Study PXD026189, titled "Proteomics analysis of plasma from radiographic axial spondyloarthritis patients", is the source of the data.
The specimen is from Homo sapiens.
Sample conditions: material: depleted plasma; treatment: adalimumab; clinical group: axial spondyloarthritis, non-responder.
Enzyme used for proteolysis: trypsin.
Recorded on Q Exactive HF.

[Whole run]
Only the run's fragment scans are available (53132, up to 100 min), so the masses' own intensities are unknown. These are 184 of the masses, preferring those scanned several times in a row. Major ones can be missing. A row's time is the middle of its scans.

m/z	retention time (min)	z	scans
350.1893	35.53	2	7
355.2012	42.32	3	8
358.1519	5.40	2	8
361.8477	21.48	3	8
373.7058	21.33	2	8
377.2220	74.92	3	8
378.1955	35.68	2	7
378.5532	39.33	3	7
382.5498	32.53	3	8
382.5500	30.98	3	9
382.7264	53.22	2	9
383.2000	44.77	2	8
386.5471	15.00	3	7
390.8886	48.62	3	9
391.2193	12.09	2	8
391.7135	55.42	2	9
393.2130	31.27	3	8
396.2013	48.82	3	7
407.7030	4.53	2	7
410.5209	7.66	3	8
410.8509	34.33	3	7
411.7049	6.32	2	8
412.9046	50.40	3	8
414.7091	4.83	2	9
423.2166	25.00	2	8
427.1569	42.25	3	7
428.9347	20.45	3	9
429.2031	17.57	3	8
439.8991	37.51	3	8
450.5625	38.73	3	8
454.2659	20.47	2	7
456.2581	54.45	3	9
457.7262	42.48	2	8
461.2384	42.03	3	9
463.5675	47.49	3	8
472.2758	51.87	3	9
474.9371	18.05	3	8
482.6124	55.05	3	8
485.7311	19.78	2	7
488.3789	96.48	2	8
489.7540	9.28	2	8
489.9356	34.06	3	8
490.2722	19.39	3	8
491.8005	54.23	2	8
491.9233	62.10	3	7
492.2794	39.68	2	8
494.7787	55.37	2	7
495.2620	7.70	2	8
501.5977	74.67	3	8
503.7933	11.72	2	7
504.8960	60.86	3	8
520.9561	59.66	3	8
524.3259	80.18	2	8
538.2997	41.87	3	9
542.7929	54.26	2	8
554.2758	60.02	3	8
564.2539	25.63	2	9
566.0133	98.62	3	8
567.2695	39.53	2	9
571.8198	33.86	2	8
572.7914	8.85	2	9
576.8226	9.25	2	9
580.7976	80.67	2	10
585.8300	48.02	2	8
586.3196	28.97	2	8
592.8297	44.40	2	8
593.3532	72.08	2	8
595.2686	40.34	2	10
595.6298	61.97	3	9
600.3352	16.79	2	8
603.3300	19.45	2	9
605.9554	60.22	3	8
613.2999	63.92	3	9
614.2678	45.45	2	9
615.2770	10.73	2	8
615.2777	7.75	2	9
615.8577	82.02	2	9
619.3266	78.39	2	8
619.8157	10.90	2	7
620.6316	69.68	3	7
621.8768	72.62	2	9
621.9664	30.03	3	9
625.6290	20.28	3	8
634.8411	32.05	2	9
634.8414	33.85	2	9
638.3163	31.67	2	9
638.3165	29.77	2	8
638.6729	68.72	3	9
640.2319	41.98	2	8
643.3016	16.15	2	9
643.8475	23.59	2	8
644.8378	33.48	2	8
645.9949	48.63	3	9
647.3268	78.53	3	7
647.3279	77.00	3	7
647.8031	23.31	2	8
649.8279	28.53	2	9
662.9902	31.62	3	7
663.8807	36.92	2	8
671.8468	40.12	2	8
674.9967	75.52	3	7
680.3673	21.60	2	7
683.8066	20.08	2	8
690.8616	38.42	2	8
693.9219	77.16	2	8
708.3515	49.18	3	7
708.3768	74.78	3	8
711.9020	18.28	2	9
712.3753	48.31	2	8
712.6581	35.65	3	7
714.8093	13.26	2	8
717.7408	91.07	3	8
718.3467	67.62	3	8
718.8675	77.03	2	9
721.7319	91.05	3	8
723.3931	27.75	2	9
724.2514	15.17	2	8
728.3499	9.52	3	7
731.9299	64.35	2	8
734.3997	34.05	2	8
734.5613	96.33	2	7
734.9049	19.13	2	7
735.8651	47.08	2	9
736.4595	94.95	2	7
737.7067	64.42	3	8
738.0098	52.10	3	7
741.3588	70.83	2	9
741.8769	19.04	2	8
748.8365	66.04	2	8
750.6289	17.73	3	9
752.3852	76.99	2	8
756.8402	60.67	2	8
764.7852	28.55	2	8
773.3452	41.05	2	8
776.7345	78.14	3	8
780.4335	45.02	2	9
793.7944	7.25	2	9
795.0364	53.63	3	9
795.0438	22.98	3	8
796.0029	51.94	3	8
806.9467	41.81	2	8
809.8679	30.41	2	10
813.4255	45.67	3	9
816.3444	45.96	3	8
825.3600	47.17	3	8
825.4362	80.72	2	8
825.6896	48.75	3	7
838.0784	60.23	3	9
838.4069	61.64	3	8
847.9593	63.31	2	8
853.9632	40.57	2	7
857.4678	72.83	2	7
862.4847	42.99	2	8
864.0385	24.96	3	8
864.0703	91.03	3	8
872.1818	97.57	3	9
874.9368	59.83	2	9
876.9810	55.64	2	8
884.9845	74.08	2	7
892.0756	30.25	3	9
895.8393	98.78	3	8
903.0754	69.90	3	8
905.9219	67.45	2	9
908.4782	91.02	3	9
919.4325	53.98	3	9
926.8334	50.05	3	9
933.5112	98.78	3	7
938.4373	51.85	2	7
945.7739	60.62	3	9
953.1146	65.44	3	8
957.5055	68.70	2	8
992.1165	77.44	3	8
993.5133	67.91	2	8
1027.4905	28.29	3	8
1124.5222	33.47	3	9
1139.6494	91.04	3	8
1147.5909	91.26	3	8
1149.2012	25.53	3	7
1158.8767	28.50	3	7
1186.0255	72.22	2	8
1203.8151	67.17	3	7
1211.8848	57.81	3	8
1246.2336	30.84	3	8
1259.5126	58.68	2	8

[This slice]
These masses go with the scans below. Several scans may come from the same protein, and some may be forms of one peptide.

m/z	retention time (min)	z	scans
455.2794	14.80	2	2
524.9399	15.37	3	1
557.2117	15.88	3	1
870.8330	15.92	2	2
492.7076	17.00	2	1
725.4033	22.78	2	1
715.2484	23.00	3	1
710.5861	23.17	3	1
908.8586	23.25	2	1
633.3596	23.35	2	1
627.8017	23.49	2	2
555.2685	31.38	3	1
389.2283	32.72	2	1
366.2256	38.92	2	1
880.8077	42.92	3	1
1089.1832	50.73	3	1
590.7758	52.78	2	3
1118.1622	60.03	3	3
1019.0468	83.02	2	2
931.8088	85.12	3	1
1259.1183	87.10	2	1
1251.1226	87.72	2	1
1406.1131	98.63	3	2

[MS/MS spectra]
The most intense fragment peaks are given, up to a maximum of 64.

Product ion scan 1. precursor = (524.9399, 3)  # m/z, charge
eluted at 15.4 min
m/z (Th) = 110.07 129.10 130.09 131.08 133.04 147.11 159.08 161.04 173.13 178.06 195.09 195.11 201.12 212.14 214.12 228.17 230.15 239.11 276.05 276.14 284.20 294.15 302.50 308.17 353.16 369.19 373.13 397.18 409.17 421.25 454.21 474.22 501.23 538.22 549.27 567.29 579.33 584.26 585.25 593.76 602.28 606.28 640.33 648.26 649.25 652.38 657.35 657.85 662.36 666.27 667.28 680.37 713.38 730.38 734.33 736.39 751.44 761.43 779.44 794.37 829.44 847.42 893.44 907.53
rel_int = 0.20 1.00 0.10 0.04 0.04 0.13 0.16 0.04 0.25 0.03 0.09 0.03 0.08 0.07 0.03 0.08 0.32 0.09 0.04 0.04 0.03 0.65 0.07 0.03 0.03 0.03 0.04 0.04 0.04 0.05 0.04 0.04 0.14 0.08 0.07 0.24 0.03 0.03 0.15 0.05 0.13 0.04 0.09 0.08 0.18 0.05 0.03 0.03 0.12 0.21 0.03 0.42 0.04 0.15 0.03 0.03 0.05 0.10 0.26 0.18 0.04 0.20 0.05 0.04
Proposed sequence: TGTHGLLVKQEDM(+15.99)K
Certainty: 99%
Fragment annotation: 147.11 is y1 | 294.15 is y2 | 409.17 is y3 | 538.22 is y4 | 666.27 is y5 | 794.37 is y6 | 893.44 is y7 | 657.35 is y11++ | 159.08 is b2 | 397.18 is b4 | 454.21 is b5 | 567.29 is b6 | 680.37 is b7 | 779.44 is b8 | 907.53 is b9 | 640.33 is b12++ | 129.10 is y1-H2O | 130.09 is y1-NH3 | 230.15 is y2-CH4SO | 276.14 is y2-H2O | 474.22 is y4-CH4SO | 602.28 is y5-CH4SO | 648.26 is y5-H2O | 649.25 is y5-NH3 | 829.44 is y7-CH4SO | 549.27 is b6-H2O | 662.36 is b7-H2O | 761.43 is b8-H2O | 131.08 is a2 | 369.19 is a4 | 652.38 is a7 | 751.44 is a8 | 195.09 is internal HG | 228.17 is internal VK | 239.11 is internal TH | 284.20 is internal GLL | 308.17 is internal HGL | 353.16 is internal GTHG | 373.13 is internal QED | 501.23 is internal KQED | 110.07 is immonium H | 657.85 is y11++ 13C

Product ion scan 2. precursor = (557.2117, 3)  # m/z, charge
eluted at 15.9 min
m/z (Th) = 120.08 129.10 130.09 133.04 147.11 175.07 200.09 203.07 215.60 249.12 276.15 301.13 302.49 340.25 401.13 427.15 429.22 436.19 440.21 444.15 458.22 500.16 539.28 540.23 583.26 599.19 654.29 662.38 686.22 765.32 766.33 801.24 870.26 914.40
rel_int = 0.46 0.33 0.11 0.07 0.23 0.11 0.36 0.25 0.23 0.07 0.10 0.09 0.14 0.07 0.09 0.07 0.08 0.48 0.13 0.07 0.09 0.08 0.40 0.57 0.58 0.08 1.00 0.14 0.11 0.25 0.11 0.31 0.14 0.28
Proposed sequence: SDC(+57.02)HGEDSQAFC(+57.02)EK
Certainty: 99%
Fragment annotation: 147.11 is y1 | 276.15 is y2 | 436.19 is y3 | 583.26 is y4 | 654.29 is y5 | 203.07 is b2 | 500.16 is b4 | 686.22 is b6 | 801.24 is b7 | 401.13 is b7++ | 129.10 is y1-H2O | 130.09 is y1-NH3 | 765.32 is y6-NH3 | 870.26 is b8-H2O | 175.07 is a2 | 120.08 is immonium F | 133.04 is immonium C(cam)

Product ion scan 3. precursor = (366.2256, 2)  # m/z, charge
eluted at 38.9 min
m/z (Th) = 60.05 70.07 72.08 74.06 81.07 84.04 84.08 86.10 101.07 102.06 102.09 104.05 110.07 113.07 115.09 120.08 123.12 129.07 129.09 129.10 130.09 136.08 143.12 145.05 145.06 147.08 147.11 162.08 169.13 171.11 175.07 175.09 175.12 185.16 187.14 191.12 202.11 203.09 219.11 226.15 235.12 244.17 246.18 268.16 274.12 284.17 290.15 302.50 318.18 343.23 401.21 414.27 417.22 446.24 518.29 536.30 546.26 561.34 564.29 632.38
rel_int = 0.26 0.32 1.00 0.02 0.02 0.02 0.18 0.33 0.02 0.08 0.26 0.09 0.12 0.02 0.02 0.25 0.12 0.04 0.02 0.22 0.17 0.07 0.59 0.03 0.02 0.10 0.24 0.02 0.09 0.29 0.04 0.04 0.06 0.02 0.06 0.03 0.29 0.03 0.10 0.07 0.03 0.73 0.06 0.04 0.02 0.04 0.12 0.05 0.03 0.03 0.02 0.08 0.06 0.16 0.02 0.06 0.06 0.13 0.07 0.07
Proposed sequence: VAFAVPK
Certainty: 99%
Fragment annotation: 147.11 is y1 | 244.17 is y2 | 343.23 is y3 | 414.27 is y4 | 561.34 is y5 | 632.38 is y6 | 171.11 is b2 | 318.18 is b3 | 129.10 is y1-H2O | 130.09 is y1-NH3 | 226.15 is y2-H2O | 143.12 is a2 | 191.12 is internal AF-CO | 219.11 is internal AF | 268.16 is internal AVP | 290.15 is internal AFA | 70.07 is immonium P | 72.08 is immonium V | 84.08 is immonium K-NH3 | 120.08 is immonium F

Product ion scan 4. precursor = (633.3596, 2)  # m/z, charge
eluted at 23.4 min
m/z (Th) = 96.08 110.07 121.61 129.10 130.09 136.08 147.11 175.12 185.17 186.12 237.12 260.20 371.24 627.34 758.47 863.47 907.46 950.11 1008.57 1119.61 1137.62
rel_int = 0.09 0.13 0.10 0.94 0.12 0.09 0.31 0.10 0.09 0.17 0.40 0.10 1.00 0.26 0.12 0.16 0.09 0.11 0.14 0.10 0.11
Proposed sequence: KESYKVGDVLK
Certainty: 99%
Fragment annotation: 147.11 is y1 | 260.20 is y2 | 758.47 is y7 | 1008.57 is y9 | 1137.62 is y10 | 907.46 is b8 | 1119.61 is b10 | 129.10 is y1-H2O | 130.09 is y1-NH3 | 136.08 is immonium Y

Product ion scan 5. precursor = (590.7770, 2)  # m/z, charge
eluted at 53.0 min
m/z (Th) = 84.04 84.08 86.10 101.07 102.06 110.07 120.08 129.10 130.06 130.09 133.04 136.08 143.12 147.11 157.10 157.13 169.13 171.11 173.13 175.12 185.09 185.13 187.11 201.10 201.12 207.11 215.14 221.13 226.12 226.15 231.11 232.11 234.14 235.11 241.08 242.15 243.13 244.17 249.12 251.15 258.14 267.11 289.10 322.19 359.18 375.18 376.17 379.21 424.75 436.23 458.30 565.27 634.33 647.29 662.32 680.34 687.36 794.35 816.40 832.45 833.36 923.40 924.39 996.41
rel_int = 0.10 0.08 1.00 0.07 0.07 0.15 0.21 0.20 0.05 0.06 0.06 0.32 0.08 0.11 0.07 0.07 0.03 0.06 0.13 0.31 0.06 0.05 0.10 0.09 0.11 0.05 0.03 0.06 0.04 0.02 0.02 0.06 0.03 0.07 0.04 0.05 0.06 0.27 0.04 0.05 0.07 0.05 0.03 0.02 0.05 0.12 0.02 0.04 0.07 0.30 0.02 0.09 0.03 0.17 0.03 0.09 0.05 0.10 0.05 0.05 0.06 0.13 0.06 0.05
Proposed sequence: no peptide assigned

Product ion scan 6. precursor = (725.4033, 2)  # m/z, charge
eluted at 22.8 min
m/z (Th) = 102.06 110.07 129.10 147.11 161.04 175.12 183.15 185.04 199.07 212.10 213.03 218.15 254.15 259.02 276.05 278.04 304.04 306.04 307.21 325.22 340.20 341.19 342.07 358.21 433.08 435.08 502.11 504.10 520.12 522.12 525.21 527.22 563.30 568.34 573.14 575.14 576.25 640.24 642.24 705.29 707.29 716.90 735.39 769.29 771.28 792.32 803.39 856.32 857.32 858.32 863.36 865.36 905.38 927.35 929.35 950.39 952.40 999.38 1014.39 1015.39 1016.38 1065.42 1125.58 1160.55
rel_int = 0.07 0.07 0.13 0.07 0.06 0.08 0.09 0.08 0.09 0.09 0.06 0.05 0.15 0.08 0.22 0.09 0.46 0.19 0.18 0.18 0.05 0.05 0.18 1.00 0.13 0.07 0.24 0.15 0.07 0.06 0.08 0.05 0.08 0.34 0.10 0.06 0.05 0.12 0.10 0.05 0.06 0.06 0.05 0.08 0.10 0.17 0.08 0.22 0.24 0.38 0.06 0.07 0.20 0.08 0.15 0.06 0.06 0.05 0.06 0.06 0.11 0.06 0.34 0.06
Proposed sequence: KPVPGHVTVSIC(+57.02)R
Certainty: 40%
Fragment annotation: 175.12 is y1 | 735.39 is y6 | 1125.58 is y10 | 563.30 is y10++ | 325.22 is b3 | 307.21 is b3-H2O | 716.90 is precursor-NH3++ | 110.07 is immonium H

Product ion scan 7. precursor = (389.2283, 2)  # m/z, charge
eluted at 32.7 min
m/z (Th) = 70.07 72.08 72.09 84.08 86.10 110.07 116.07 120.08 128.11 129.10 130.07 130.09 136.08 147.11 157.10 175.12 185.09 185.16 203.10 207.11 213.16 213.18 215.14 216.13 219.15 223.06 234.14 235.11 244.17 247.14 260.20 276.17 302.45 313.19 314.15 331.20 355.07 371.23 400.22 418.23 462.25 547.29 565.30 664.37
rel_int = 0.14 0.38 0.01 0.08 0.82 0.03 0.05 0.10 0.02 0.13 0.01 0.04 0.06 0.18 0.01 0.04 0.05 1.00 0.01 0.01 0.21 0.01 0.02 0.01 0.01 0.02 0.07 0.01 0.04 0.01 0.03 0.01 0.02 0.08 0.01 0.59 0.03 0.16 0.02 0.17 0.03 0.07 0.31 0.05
Proposed sequence: LVFSPSK
Certainty: 99%
Fragment annotation: 147.11 is y1 | 234.14 is y2 | 331.20 is y3 | 418.23 is y4 | 565.30 is y5 | 664.37 is y6 | 213.16 is b2 | 129.10 is y1-H2O | 130.09 is y1-NH3 | 216.13 is y2-H2O | 313.19 is y3-H2O | 400.22 is y4-H2O | 547.29 is y5-H2O | 185.16 is a2 | 157.10 is internal SP-CO | 185.09 is internal SP | 207.11 is internal FS-CO | 219.15 is internal VF-CO | 235.11 is internal FS | 247.14 is internal VF | 70.07 is immonium P | 72.08 is immonium V | 84.08 is immonium K-NH3 | 86.10 is immonium L/I | 120.08 is immonium F

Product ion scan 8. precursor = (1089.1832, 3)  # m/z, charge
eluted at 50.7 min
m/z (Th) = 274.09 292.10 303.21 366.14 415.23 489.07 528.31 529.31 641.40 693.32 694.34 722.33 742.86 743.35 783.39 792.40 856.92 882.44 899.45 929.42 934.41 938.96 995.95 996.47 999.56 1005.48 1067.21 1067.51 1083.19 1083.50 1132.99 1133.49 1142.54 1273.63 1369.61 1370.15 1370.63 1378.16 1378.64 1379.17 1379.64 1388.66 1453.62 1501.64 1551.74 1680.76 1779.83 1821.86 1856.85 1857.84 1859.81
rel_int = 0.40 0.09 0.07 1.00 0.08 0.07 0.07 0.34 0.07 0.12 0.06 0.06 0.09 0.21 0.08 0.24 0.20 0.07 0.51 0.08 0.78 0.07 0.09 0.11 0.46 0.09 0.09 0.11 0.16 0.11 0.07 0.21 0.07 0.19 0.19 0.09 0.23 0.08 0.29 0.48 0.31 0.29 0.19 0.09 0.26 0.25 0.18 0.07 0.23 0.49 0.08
Proposed sequence: EIRKEEYGHNEVVEYDC(+57.02)NPNFIINGPK via the M+2 peak
Certainty: 90%
Fragment annotation: 415.23 is y4 | 528.31 is y5 | 641.40 is y6 | 999.56 is y9 | 1273.63 is y11 | 1388.66 is y12 | 1551.74 is y13 | 1680.76 is y14 | 1779.83 is y15 | 693.32 is b11++ | 742.86 is b12++ | 792.40 is b13++ | 856.92 is b14++ | 995.95 is b16++ | 1132.99 is b18++ | 1370.63 is y12-H2O | 783.39 is b13-H2O++ | 1857.84 is b15-H2O | 529.31 is y5 13C | 1133.49 is b18++ 13C

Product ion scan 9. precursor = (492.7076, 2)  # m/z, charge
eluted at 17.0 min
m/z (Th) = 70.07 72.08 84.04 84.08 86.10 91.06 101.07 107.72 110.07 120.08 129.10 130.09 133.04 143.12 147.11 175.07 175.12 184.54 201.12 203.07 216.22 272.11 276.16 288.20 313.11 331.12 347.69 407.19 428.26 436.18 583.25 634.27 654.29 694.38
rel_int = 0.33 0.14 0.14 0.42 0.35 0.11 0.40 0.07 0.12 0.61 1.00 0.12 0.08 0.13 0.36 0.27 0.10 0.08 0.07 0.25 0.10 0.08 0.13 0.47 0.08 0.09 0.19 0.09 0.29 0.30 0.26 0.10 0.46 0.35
Against scan 2, this peptide measures about 685.21 Da lighter. The peaks in common include scan 2's y1, y2, y3, y4 and y5.
Proposed sequence: DSQAFC(+57.02)EK
Certainty: 99%
Fragment annotation: 147.11 is y1 | 276.16 is y2 | 436.18 is y3 | 583.25 is y4 | 654.29 is y5 | 203.07 is b2 | 331.12 is b3 | 129.10 is y1-H2O | 130.09 is y1-NH3 | 313.11 is b3-H2O | 175.07 is a2 | 84.04 is immonium E-H2O | 84.08 is immonium K-NH3 | 101.07 is immonium Q | 120.08 is immonium F | 133.04 is immonium C(cam)

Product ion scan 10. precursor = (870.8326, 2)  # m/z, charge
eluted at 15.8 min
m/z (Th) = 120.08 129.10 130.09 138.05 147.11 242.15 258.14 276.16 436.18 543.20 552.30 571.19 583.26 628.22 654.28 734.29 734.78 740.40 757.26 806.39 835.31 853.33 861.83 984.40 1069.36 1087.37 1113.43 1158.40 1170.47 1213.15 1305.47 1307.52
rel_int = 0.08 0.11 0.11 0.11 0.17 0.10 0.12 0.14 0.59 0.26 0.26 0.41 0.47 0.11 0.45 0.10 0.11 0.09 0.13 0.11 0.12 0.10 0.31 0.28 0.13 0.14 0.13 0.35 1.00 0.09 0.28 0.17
Compared with scan 2, this peptide measures about 71.04 Da heavier. Recurring here: that scan's y1, y2, y3, y4 and y5. Shifted by that mass: that scan's b4 to 571.19 (b5 here), b6 to 757.26 (b7 here).
Proposed sequence: ASDC(+57.02)HGEDSQAFC(+57.02)EK
Certainty: 99%
Fragment annotation: 147.11 is y1 | 276.16 is y2 | 436.18 is y3 | 583.26 is y4 | 654.28 is y5 | 984.40 is y8 | 1113.43 is y9 | 1170.47 is y10 | 1307.52 is y11 | 734.29 is y12++ | 835.31 is y14++ | 571.19 is b5 | 628.22 is b6 | 757.26 is b7 | 1087.37 is b10 | 1158.40 is b11 | 1305.47 is b12 | 129.10 is y1-H2O | 130.09 is y1-NH3 | 258.14 is y2-H2O | 1069.36 is b10-H2O | 543.20 is a5 | 861.83 is precursor-H2O++ | 120.08 is immonium F

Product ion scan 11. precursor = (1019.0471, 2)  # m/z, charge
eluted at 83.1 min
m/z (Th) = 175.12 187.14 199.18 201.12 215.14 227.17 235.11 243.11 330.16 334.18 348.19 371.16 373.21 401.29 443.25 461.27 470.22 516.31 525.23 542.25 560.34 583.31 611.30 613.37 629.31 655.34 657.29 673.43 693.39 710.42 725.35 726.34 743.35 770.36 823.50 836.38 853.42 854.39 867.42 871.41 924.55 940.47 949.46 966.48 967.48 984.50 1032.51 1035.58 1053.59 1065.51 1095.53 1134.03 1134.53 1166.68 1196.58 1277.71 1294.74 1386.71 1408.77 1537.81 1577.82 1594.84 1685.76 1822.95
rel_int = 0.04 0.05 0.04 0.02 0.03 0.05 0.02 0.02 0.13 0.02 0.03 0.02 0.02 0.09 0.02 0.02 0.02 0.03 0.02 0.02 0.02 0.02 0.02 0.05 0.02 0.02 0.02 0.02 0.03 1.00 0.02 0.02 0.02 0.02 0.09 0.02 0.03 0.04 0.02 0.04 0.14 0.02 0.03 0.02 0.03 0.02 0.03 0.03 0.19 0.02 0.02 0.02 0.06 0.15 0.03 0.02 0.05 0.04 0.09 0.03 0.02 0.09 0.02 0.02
Proposed sequence: TLDLGENQLETLPPDLLR
Certainty: 99%
Fragment annotation: 175.12 is y1 | 401.29 is y3 | 516.31 is y4 | 613.37 is y5 | 710.42 is y6 | 823.50 is y7 | 924.55 is y8 | 1053.59 is y9 | 1166.68 is y10 | 1294.74 is y11 | 1408.77 is y12 | 1537.81 is y13 | 1594.84 is y14 | 1822.95 is y16 | 215.14 is b2 | 330.16 is b3 | 443.25 is b4 | 629.31 is b6 | 871.41 is b8 | 984.50 is b9 | 693.39 is y6-NH3 | 1035.58 is y9-H2O | 1277.71 is y11-NH3 | 1577.82 is y14-NH3 | 611.30 is b6-H2O | 725.35 is b7-H2O | 854.39 is b8-NH3 | 966.48 is b9-H2O | 1095.53 is b10-H2O | 1196.58 is b11-H2O | 187.14 is a2 | 199.18 is internal LL-CO | 227.17 is internal LL | 243.11 is internal NQ

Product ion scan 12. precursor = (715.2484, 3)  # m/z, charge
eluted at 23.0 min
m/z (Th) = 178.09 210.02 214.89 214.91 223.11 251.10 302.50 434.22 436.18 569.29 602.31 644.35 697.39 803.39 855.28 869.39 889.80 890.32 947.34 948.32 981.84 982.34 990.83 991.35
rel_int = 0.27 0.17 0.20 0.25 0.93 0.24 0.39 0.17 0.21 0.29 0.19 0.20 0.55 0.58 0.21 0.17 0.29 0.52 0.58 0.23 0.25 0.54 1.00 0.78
Proposed sequence: YSDASDC(+57.02)HGEDSQAFC(+57.02)EK, carrying a calcium ion in place of two protons (+37.947 Da) at an undetermined site
Certainty: 40%
Fragment annotation: 436.18 is y3 | 869.39 is y7 | 889.80 is y15++ | 947.34 is y16++ | 990.83 is y17++ | 251.10 is b2 | 981.84 is y17-H2O++ | 982.34 is y17-NH3++ | 223.11 is a2

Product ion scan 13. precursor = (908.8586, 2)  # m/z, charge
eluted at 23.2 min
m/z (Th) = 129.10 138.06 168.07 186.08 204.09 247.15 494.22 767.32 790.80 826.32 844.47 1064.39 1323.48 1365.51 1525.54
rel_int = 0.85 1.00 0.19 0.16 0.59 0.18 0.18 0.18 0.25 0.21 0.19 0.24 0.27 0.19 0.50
Proposed sequence: KYSDASDC(+57.02)HGEDSQAF
Certainty: 90%
Fragment annotation: 1323.48 is y12 | 1525.54 is y14 | 494.22 is b4 | 767.32 is b7 | 1064.39 is b9 | 1365.51 is b12 | 790.80 is b14++ | 826.32 is b15++

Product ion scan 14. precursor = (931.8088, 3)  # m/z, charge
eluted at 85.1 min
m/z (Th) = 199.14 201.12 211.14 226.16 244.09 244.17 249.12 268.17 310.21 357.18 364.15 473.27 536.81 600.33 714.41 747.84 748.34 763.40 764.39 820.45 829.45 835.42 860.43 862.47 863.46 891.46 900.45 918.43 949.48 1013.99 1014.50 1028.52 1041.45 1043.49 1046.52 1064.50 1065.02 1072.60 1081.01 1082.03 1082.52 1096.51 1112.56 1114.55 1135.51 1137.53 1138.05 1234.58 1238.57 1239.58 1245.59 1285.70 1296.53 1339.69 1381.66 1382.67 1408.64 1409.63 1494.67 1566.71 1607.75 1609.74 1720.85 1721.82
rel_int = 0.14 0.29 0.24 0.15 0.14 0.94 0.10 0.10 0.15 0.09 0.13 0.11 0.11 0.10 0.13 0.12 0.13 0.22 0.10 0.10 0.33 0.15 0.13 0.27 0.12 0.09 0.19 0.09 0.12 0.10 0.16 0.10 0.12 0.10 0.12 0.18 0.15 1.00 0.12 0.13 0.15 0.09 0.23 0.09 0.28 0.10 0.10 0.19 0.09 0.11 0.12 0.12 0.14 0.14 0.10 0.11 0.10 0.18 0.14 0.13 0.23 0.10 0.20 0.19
Proposed sequence: VVSMDENFHPLN(-17.03)ELIPLVYIQDPK
Certainty: 25%
Alternative assignments: VVSMDEN(-17.03)FHPLNELIPLVYIQDPK 10%
Localization is not certain.
Fragment annotation for the first candidate: 244.17 is y2 | 600.33 is y5 | 763.40 is y6 | 862.47 is y7 | 1072.60 is y9 | 536.81 is y9++ | 714.41 is y12++ | 199.14 is b2 | 748.34 is b13++ | 1721.82 is b15 | 226.16 is y2-H2O | 268.17 is b3-H2O | 1041.45 is b9-H2O | 310.21 is internal PLV | 357.18 is internal IQD | 473.27 is internal PLVY

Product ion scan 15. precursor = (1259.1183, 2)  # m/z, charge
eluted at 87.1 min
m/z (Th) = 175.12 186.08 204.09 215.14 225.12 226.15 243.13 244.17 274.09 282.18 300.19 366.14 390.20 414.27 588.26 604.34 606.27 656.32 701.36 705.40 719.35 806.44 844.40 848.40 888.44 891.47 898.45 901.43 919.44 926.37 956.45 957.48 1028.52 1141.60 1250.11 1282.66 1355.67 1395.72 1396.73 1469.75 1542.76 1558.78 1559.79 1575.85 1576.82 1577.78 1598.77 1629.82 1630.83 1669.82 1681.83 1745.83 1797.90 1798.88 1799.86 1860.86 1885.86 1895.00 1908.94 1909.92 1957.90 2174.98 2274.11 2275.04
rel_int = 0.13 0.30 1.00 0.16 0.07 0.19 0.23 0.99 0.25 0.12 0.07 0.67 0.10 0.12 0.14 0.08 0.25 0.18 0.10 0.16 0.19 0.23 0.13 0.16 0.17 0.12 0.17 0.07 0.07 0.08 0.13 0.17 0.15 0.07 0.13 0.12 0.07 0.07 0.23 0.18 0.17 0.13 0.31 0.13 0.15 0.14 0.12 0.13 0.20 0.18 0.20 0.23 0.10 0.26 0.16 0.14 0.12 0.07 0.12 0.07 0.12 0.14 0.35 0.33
Proposed sequence: (+42.01)-SLFTDLEAENDVLHC(+57.02)VAFAVPK
Certainty: 85%
Fragment annotation: 244.17 is y2 | 414.27 is y4 | 891.47 is y8 | 1028.52 is y9 | 1141.60 is y10 | 1469.75 is y13 | 1598.77 is y14 | 1669.82 is y15 | 1798.88 is y16 | 243.13 is b2 | 390.20 is b3 | 606.27 is b5 | 719.35 is b6 | 848.40 is b7 | 919.44 is b8 | 1885.86 is b16 | 2174.98 is b19 | 2274.11 is b20 | 226.15 is y2-H2O | 225.12 is b2-H2O | 588.26 is b5-H2O | 701.36 is b6-H2O | 901.43 is b8-H2O | 215.14 is a2 | 1250.11 is precursor-H2O++

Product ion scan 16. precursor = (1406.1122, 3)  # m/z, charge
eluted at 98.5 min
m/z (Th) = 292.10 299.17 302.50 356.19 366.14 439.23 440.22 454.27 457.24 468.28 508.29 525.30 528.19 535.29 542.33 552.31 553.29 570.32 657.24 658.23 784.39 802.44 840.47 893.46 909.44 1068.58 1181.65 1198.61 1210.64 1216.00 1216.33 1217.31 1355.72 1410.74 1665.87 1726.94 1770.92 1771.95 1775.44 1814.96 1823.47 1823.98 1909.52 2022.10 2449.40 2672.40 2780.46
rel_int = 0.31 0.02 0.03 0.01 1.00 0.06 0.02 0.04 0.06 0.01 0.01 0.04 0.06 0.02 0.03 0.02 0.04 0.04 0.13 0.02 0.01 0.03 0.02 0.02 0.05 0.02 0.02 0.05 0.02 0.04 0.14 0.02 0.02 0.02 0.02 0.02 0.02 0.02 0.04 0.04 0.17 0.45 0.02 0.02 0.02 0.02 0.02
Proposed sequence: NALTGLPPGLFQ(+0.98)ASATLDTLVLKENQLEVLEVSWLHGLK
Certainty: 75%
Alternative assignments: NALTGLPPGLFQASATLDTLVLKEN(+0.98)QLEVLEVSWLHGLK 5%; NALTGLPPGLFQASATLDTLVLKENQLEVLEVSWLHGLK via the M+1 peak 5%
The 1 Da shift has two readings: isotope or deamidation.
Fragment annotation for the first candidate: 454.27 is y4 | 840.47 is y7 | 1068.58 is y9 | 1181.65 is y10 | 2022.10 is y17 | 1726.94 is y31++ | 1775.44 is y32++ | 1823.98 is y33++ | 299.17 is b3 | 457.24 is b5 | 570.32 is b6 | 1210.64 is b12 | 1814.96 is y33-H2O++ | 439.23 is b5-H2O | 440.22 is b5-NH3 | 552.31 is b6-H2O | 553.29 is b6-NH3 | 542.33 is a6 | 356.19 is internal NQL

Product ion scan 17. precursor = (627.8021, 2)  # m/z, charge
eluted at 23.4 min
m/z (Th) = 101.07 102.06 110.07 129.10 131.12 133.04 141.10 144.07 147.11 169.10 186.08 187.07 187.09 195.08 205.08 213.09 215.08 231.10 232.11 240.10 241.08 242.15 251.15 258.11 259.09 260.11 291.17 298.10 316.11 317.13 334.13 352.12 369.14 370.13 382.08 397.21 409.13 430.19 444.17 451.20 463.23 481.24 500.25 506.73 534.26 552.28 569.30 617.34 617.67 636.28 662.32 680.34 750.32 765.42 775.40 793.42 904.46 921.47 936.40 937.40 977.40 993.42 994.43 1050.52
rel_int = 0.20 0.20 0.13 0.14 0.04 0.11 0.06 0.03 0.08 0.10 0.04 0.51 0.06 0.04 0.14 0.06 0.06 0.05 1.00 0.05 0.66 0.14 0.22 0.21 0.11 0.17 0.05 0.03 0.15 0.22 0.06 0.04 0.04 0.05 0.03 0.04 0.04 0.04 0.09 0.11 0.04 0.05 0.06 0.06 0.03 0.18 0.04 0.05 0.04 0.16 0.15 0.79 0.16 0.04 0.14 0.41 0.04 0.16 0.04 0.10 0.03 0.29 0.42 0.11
Proposed sequence: LHTEAQIQEEG
Certainty: 99%
Fragment annotation: 205.08 is y2 | 334.13 is y3 | 251.15 is b2 | 481.24 is b4 | 552.28 is b5 | 680.34 is b6 | 793.42 is b7 | 397.21 is b7++ | 921.47 is b8 | 1050.52 is b9 | 187.07 is y2-H2O | 316.11 is y3-H2O | 444.17 is y4-H2O | 463.23 is b4-H2O | 534.26 is b5-H2O | 662.32 is b6-H2O | 775.40 is b7-H2O | 904.46 is b8-NH3 | 765.42 is a7 | 430.19 is internal TEAQ | 101.07 is immonium Q | 102.06 is immonium E | 110.07 is immonium H

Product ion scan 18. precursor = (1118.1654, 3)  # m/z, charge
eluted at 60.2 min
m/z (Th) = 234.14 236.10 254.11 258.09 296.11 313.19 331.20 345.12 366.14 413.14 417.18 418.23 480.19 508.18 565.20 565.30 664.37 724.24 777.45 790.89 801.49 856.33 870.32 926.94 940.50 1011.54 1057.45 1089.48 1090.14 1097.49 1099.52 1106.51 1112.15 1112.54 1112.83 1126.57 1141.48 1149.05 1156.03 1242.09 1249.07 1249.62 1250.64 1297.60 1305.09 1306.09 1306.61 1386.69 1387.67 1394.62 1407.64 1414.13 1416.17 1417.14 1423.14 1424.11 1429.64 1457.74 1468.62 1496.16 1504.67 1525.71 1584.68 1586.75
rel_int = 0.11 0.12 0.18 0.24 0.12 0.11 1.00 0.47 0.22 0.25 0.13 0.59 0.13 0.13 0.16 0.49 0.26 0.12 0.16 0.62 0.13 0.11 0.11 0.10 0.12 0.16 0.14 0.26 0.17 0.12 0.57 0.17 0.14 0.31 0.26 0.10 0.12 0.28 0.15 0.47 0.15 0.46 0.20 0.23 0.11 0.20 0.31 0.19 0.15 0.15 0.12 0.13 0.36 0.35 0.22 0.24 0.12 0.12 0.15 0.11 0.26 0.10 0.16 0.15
Proposed sequence: SPC(+57.02)YGYQWVSE(+14.02)EHEEAHHTAYLVFSPSK
Certainty: 40%
Alternative assignments: SPC(+57.02)YGYQWVSEE(+14.02)HEEAHHTAYLVFSPSK 40%; SPC(+57.02)YGYQWVSEEHE(+14.02)EAHHTAYLVFSPSK 5%; SPC(+57.02)YGYQWVSEEHEE(+14.02)AHHTAYLVFSPSK 5%
Localization is not certain.
Fragment annotation for the first candidate: 234.14 is y2 | 331.20 is y3 | 418.23 is y4 | 565.30 is y5 | 664.37 is y6 | 777.45 is y7 | 940.50 is y8 | 1011.54 is y9 | 1386.69 is y12 | 1457.74 is y13 | 926.94 is y16++ | 1106.51 is y19++ | 1156.03 is y20++ | 1249.07 is y21++ | 1423.14 is y24++ | 1504.67 is y25++ | 1584.68 is y26++ | 345.12 is b3 | 508.18 is b4 | 565.20 is b5 | 856.33 is b7 | 1141.48 is b9 | 1394.62 is b23++ | 313.19 is y3-H2O | 1097.49 is y19-H2O++ | 1414.13 is y24-H2O++ | 1496.16 is y25-NH3++ | 480.19 is a4 | 1112.15 is precursor-H2O+++ | 258.09 is internal PC(+57.02)

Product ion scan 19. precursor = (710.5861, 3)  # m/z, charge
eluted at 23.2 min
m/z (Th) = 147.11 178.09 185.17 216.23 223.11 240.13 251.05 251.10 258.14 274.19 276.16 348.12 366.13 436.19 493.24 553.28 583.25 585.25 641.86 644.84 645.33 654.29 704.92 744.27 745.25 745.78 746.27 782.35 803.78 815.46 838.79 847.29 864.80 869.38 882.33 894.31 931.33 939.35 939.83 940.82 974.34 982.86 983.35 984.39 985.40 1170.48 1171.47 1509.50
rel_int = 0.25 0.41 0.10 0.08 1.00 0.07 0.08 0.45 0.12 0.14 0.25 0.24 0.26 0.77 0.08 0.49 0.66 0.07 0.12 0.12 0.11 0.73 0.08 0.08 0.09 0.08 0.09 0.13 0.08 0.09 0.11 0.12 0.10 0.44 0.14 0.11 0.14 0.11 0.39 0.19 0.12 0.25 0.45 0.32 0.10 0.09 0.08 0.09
Relative to scan 10, this peptide measures about 389.09 Da heavier. Shared peaks include that scan's y1, y2, y3, y4 and y5.
Proposed sequence: YSDASDC(+57.02)HGEDSQAFC(+57.02)EK plus an aluminium ion in place of three protons (+23.958 Da), site not determined
Certainty: 90%
Fragment annotation: 147.11 is y1 | 276.16 is y2 | 436.19 is y3 | 583.25 is y4 | 654.29 is y5 | 782.35 is y6 | 869.38 is y7 | 746.27 is y12++ | 803.78 is y13++ | 847.29 is y14++ | 251.10 is b2 | 366.13 is b3 | 258.14 is y2-H2O | 931.33 is y16-H2O++ | 348.12 is b3-H2O | 838.79 is b15-H2O++ | 223.11 is a2 | 704.92 is precursor-NH3+++

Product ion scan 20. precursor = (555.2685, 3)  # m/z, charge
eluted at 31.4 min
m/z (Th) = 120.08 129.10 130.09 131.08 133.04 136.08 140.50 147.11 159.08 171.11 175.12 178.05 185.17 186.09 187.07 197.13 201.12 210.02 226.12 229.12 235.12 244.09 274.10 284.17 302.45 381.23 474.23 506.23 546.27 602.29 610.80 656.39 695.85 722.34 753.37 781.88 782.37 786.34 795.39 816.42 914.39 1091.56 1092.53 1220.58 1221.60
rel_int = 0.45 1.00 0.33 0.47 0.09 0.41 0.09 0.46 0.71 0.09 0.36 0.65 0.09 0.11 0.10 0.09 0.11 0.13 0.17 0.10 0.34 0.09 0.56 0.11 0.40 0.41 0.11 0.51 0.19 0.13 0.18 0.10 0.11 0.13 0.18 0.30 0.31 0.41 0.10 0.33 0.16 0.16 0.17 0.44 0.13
Proposed sequence: TGDAVEFQC(+57.02)KFPHK
Certainty: 99%
Fragment annotation: 147.11 is y1 | 284.17 is y2 | 381.23 is y3 | 656.39 is y5 | 816.42 is y6 | 1091.56 is y8 | 546.27 is y8++ | 1220.58 is y9 | 610.80 is y9++ | 695.85 is y11++ | 753.37 is y12++ | 781.88 is y13++ | 159.08 is b2 | 274.10 is b3 | 129.10 is y1-H2O | 130.09 is y1-NH3 | 602.29 is y9-NH3++ | 131.08 is a2 | 171.11 is internal AV | 187.07 is internal DA | 201.12 is internal VE-CO | 229.12 is internal VE | 235.12 is internal PH | 120.08 is immonium F | 133.04 is immonium C(cam)

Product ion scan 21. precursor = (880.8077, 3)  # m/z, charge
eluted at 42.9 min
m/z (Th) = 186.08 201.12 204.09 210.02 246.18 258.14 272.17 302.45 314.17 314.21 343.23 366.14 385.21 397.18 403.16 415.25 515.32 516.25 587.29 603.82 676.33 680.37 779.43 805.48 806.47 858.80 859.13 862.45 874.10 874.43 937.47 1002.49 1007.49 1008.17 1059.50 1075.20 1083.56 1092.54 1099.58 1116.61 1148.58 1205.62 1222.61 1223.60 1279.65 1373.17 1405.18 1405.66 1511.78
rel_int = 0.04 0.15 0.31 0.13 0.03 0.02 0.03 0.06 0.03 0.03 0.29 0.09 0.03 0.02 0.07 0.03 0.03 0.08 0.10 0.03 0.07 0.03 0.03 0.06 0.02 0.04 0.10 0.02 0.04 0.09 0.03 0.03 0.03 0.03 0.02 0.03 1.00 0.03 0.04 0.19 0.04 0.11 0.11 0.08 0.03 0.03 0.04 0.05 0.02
Proposed sequence: TGTHGLLVKQEDM(+15.99)KGHFSISIPVK via the M+2 peak
Certainty: 85%
Fragment annotation: 246.18 is y2 | 343.23 is y3 | 397.18 is b4 | 680.37 is b7 | 779.43 is b8 | 1279.65 is b12 | 1148.58 is b21++ | 858.80 is precursor-CH4SO+++ | 314.21 is internal ISI | 859.13 is precursor-CH4SO+++ 13C

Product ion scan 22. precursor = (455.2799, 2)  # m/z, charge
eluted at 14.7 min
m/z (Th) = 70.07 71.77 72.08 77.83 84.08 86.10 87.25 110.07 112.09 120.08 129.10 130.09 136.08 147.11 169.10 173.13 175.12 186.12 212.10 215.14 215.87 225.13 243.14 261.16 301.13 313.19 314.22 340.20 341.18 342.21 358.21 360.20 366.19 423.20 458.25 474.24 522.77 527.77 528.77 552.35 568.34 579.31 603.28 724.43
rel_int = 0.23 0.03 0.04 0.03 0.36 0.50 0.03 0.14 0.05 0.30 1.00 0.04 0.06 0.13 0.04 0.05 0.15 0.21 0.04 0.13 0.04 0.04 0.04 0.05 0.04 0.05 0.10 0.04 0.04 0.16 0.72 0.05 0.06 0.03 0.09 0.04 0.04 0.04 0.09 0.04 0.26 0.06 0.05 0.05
Proposed sequence: GKGVPIPNK
Certainty: 99%
Fragment annotation: 147.11 is y1 | 261.16 is y2 | 358.21 is y3 | 568.34 is y5 | 724.43 is y7 | 186.12 is b2 | 342.21 is b4 | 552.35 is b6 | 129.10 is y1-H2O | 130.09 is y1-NH3 | 340.20 is y3-H2O | 341.18 is y3-NH3 | 169.10 is b2-NH3 | 225.13 is b3-H2O | 314.22 is a4 | 212.10 is internal PN | 70.07 is immonium P | 72.08 is immonium V | 84.08 is immonium K-NH3 | 86.10 is immonium L/I

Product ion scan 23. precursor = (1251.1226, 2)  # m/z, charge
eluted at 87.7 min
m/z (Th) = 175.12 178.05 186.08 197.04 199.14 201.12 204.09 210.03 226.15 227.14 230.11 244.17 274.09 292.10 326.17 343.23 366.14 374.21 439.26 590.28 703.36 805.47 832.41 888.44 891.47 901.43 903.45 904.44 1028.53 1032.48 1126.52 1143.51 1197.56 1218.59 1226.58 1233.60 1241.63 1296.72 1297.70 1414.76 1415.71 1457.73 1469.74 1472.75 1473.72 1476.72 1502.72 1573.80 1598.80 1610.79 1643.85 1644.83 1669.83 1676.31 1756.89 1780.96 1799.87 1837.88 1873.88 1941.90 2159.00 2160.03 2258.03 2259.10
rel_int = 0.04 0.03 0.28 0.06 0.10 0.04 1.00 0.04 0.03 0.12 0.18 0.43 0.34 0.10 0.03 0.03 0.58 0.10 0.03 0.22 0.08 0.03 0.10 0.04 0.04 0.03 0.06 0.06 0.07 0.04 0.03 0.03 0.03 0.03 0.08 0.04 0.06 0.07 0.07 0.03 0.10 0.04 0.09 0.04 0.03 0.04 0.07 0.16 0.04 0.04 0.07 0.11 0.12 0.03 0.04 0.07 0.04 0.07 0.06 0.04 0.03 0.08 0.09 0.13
Against scan 15, the neutral mass is about 15.99 Da lighter. Recurring here: that scan's y2, y8, y9, y13, y14 and y15. Moved by the same mass: scan 15's b2 to 227.14, b3 to 374.21, b5 to 590.28, b6 to 703.36, b7 to 832.41.
Proposed sequence: (+26.02)-SLFTDLEAENDVLHC(+57.02)VAFAVPK
Certainty: 85%
Fragment annotation: 244.17 is y2 | 343.23 is y3 | 891.47 is y8 | 1028.53 is y9 | 1469.74 is y13 | 1598.80 is y14 | 1669.83 is y15 | 227.14 is b2 | 374.21 is b3 | 590.28 is b5 | 703.36 is b6 | 832.41 is b7 | 903.45 is b8 | 1032.48 is b9 | 1473.72 is b13 | 1610.79 is b14 | 2159.00 is b19 | 226.15 is y2-H2O | 199.14 is a2

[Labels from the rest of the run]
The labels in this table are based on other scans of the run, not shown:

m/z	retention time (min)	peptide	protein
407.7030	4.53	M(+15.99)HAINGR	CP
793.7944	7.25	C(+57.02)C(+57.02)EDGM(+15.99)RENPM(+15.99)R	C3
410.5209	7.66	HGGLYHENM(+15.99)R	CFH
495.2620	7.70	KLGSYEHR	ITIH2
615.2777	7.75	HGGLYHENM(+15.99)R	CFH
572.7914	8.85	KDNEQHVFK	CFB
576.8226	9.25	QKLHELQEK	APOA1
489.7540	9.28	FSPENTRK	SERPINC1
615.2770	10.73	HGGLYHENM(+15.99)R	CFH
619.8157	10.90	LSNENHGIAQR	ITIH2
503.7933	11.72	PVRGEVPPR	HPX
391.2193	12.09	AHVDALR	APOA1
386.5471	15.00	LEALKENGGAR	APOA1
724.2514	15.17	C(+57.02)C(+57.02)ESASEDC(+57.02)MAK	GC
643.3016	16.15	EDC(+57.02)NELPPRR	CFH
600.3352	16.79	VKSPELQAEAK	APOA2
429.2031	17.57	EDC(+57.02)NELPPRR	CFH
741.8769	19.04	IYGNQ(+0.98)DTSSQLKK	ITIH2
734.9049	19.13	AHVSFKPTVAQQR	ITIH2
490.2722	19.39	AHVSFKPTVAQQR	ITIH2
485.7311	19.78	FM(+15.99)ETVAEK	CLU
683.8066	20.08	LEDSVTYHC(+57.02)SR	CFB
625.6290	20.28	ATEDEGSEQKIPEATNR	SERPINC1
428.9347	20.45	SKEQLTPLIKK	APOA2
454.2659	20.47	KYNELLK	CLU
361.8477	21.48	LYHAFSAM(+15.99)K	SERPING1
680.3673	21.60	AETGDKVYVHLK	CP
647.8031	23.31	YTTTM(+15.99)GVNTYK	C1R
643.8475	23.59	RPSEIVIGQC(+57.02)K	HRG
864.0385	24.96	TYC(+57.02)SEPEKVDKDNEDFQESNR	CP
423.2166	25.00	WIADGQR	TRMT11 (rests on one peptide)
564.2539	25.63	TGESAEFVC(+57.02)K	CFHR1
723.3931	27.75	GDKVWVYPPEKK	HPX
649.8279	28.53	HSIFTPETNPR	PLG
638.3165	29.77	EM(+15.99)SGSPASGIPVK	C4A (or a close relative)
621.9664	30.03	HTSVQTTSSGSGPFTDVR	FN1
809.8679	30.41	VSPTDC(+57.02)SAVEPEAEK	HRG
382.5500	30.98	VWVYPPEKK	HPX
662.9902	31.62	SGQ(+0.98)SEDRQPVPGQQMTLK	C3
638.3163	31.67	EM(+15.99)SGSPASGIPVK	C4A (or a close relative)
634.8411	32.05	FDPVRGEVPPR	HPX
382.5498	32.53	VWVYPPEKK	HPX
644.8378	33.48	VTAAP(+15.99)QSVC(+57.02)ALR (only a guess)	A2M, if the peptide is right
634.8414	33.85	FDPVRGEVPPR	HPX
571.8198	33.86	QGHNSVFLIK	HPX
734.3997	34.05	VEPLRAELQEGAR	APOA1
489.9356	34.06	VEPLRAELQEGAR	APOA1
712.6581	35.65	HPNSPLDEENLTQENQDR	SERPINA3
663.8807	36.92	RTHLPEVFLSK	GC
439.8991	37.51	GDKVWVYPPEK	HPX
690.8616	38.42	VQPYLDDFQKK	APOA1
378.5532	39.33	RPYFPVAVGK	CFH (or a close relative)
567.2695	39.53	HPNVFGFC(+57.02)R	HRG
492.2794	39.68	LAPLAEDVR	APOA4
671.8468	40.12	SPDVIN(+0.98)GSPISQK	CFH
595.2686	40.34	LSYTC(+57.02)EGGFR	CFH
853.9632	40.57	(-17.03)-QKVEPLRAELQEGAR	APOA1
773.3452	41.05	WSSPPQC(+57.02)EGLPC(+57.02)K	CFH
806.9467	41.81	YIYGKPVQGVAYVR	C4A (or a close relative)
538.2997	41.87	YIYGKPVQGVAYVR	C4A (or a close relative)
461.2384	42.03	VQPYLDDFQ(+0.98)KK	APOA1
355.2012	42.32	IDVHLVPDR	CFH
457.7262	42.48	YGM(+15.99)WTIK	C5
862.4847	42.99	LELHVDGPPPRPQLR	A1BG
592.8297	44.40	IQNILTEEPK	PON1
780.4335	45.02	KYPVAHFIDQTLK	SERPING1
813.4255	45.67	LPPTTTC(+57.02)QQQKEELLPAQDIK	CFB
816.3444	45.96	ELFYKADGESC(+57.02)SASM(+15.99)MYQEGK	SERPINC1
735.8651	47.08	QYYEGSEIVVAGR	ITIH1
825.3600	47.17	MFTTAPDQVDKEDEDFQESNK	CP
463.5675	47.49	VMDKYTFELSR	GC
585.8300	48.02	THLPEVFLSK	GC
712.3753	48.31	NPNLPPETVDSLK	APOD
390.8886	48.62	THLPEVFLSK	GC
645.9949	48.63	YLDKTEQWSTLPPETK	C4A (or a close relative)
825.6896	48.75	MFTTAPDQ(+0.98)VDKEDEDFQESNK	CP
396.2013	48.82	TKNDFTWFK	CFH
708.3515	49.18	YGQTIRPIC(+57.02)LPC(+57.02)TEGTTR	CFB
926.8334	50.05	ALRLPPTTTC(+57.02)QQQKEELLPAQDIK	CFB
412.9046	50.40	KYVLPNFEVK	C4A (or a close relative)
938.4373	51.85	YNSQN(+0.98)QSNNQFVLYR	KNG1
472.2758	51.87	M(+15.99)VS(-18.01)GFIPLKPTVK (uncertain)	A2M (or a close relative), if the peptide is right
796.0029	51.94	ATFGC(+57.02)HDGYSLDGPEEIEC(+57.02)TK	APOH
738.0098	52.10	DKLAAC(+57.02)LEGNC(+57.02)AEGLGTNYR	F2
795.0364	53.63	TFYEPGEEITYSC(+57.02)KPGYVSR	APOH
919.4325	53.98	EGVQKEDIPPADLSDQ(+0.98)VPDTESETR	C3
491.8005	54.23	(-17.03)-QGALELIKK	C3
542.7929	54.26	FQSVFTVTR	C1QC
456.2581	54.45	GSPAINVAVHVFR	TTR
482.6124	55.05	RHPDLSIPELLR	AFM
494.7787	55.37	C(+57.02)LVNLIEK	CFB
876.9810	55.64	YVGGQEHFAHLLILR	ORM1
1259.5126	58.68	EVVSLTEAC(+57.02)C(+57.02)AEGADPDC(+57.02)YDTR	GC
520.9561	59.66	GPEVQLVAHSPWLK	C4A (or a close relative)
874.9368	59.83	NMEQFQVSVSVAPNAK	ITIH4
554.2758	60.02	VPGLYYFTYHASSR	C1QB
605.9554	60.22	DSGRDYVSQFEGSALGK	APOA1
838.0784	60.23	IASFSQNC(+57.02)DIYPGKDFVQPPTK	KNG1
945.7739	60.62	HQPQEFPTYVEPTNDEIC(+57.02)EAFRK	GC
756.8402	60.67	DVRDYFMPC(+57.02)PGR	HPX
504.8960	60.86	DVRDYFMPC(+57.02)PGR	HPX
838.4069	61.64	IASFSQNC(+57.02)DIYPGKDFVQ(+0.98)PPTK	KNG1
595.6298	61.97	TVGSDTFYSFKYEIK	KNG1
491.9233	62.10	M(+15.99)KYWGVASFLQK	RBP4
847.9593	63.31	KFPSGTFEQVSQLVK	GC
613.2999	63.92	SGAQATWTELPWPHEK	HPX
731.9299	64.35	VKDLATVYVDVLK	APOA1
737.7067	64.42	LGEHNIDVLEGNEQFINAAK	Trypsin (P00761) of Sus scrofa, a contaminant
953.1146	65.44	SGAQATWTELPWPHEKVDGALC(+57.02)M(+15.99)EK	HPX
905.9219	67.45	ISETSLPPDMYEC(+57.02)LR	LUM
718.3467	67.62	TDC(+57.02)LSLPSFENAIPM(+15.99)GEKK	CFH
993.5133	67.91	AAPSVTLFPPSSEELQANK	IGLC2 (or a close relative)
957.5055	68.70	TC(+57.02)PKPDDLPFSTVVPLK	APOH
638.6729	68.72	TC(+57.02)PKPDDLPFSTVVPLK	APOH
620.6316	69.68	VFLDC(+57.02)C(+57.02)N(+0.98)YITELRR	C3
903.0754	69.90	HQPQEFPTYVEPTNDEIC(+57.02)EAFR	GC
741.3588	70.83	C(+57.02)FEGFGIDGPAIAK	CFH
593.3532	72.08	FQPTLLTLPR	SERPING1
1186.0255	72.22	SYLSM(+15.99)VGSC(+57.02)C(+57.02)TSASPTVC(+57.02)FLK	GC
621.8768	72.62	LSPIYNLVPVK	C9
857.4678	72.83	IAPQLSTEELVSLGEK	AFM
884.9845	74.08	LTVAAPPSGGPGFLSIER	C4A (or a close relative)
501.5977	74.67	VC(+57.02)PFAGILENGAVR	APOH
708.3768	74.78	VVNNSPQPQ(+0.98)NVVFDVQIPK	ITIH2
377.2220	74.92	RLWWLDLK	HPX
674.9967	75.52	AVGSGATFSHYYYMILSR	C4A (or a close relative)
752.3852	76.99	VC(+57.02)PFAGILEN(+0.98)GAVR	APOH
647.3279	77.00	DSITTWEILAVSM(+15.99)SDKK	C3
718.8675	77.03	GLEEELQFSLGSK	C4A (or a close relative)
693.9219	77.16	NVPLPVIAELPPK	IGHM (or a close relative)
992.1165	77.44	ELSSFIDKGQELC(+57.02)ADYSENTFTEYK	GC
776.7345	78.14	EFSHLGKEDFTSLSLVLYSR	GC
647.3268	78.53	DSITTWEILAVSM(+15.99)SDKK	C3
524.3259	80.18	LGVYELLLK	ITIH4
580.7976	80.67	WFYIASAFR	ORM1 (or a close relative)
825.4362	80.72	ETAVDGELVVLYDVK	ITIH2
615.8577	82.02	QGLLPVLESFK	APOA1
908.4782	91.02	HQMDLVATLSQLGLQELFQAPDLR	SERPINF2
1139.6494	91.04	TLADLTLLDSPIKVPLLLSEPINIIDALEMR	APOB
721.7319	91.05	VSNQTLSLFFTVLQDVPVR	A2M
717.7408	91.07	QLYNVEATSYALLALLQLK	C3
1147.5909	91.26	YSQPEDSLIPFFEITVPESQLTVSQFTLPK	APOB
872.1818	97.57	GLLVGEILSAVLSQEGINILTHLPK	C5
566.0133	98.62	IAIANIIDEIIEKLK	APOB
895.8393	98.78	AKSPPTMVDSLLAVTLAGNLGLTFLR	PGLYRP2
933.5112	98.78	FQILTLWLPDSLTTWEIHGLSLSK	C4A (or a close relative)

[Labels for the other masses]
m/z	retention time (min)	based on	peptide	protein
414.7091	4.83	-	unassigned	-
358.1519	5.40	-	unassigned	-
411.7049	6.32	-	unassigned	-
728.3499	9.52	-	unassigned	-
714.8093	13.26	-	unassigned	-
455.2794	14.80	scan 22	GKGVPIPNK	A2M (or a close relative)
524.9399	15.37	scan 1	TGTHGLLVKQEDM(+15.99)K	A2M
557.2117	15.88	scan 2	SDC(+57.02)HGEDSQAFC(+57.02)EK	A2M
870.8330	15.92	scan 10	ASDC(+57.02)HGEDSQAFC(+57.02)EK	A2M
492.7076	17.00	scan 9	DSQAFC(+57.02)EK	A2M
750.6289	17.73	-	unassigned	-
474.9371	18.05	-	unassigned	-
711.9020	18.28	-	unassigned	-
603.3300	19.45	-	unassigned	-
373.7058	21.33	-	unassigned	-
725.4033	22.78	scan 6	KPVPGHVTVSIC(+57.02)R (only a guess)	A2M, if the peptide is right
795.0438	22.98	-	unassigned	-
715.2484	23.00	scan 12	YSDASDC(+57.02)HGEDSQAFC(+57.02)EK, carrying a calcium ion in place of two protons (+37.947 Da) at an undetermined site (only a guess)	A2M, if the peptide is right
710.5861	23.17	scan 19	YSDASDC(+57.02)HGEDSQAFC(+57.02)EK with an aluminium ion in place of three protons (+23.958 Da); the site is not settled	A2M
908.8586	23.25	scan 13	KYSDASDC(+57.02)HGEDSQAF	A2M
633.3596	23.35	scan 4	KESYKVGDVLK	CFHR5
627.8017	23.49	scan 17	LHTEAQIQEEG	A2M
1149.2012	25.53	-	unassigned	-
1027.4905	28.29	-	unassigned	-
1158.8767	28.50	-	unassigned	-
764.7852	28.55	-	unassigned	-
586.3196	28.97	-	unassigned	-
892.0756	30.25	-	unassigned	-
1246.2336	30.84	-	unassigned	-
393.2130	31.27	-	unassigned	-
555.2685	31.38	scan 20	TGDAVEFQC(+57.02)KFPHK	CFHR5
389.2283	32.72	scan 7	LVFSPSK	A2M
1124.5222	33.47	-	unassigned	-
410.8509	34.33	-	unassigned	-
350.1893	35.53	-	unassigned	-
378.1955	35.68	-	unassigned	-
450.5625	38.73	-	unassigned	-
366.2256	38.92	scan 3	VAFAVPK	A2M
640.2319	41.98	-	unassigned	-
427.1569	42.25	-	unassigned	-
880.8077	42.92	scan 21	TGTHGLLVKQEDM(+15.99)KGHFSISIPVK via the M+2 peak	A2M
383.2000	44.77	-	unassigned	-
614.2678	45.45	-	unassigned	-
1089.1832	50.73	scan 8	EIRKEEYGHNEVVEYDC(+57.02)NPNFIINGPK via the M+2 peak	CFHR5
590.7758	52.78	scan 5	unassigned	-
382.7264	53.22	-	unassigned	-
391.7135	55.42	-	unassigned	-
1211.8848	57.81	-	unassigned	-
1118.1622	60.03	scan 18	SPC(+57.02)YGYQWVSE(+14.02)EHEEAHHTAYLVFSPSK (site uncertain)	A2M
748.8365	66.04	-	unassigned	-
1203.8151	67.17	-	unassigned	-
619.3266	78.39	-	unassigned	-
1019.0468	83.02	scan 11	TLDLGENQLETLPPDLLR	LRG1
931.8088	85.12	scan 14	VVSMDENFHPLN(-17.03)ELIPLVYIQDPK (only a guess)	A2M, if the peptide is right
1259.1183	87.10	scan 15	(+42.01)-SLFTDLEAENDVLHC(+57.02)VAFAVPK	A2M
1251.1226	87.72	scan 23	(+26.02)-SLFTDLEAENDVLHC(+57.02)VAFAVPK	A2M
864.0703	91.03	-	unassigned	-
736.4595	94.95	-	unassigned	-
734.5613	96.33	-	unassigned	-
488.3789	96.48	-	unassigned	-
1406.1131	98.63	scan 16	NALTGLPPGLFQ(+0.98)ASATLDTLVLKENQLEVLEVSWLHGLK (uncertain)	LRG1

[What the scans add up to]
- Scans 1, 2, 3, 7, 9, 10, 13, 15, 17, 18, 19, 21, 22 and 23: 13 peptides of Alpha-2-macroglobulin (A2M, P01023). These scans cover residues 72-93, 271-289, 320-330, 374-382, 429-456 and 508-531 of its 1474 residues. 1 of the peptides could also come from a close relative. Scans 6, 12 and 14 may belong here too.
- Scans 4, 8 and 20: 3 peptides of Complement factor H-related protein 5 (CFHR5, Q9BXR6). These scans cover residues 162-172, 221-247 and 533-546 of its 569 residues.
- Scans 11 and 16: 2 peptides of Leucine-rich alpha-2-glycoprotein (LRG1, P02750). These scans cover residues 126-164 and 192-209 of its 347 residues.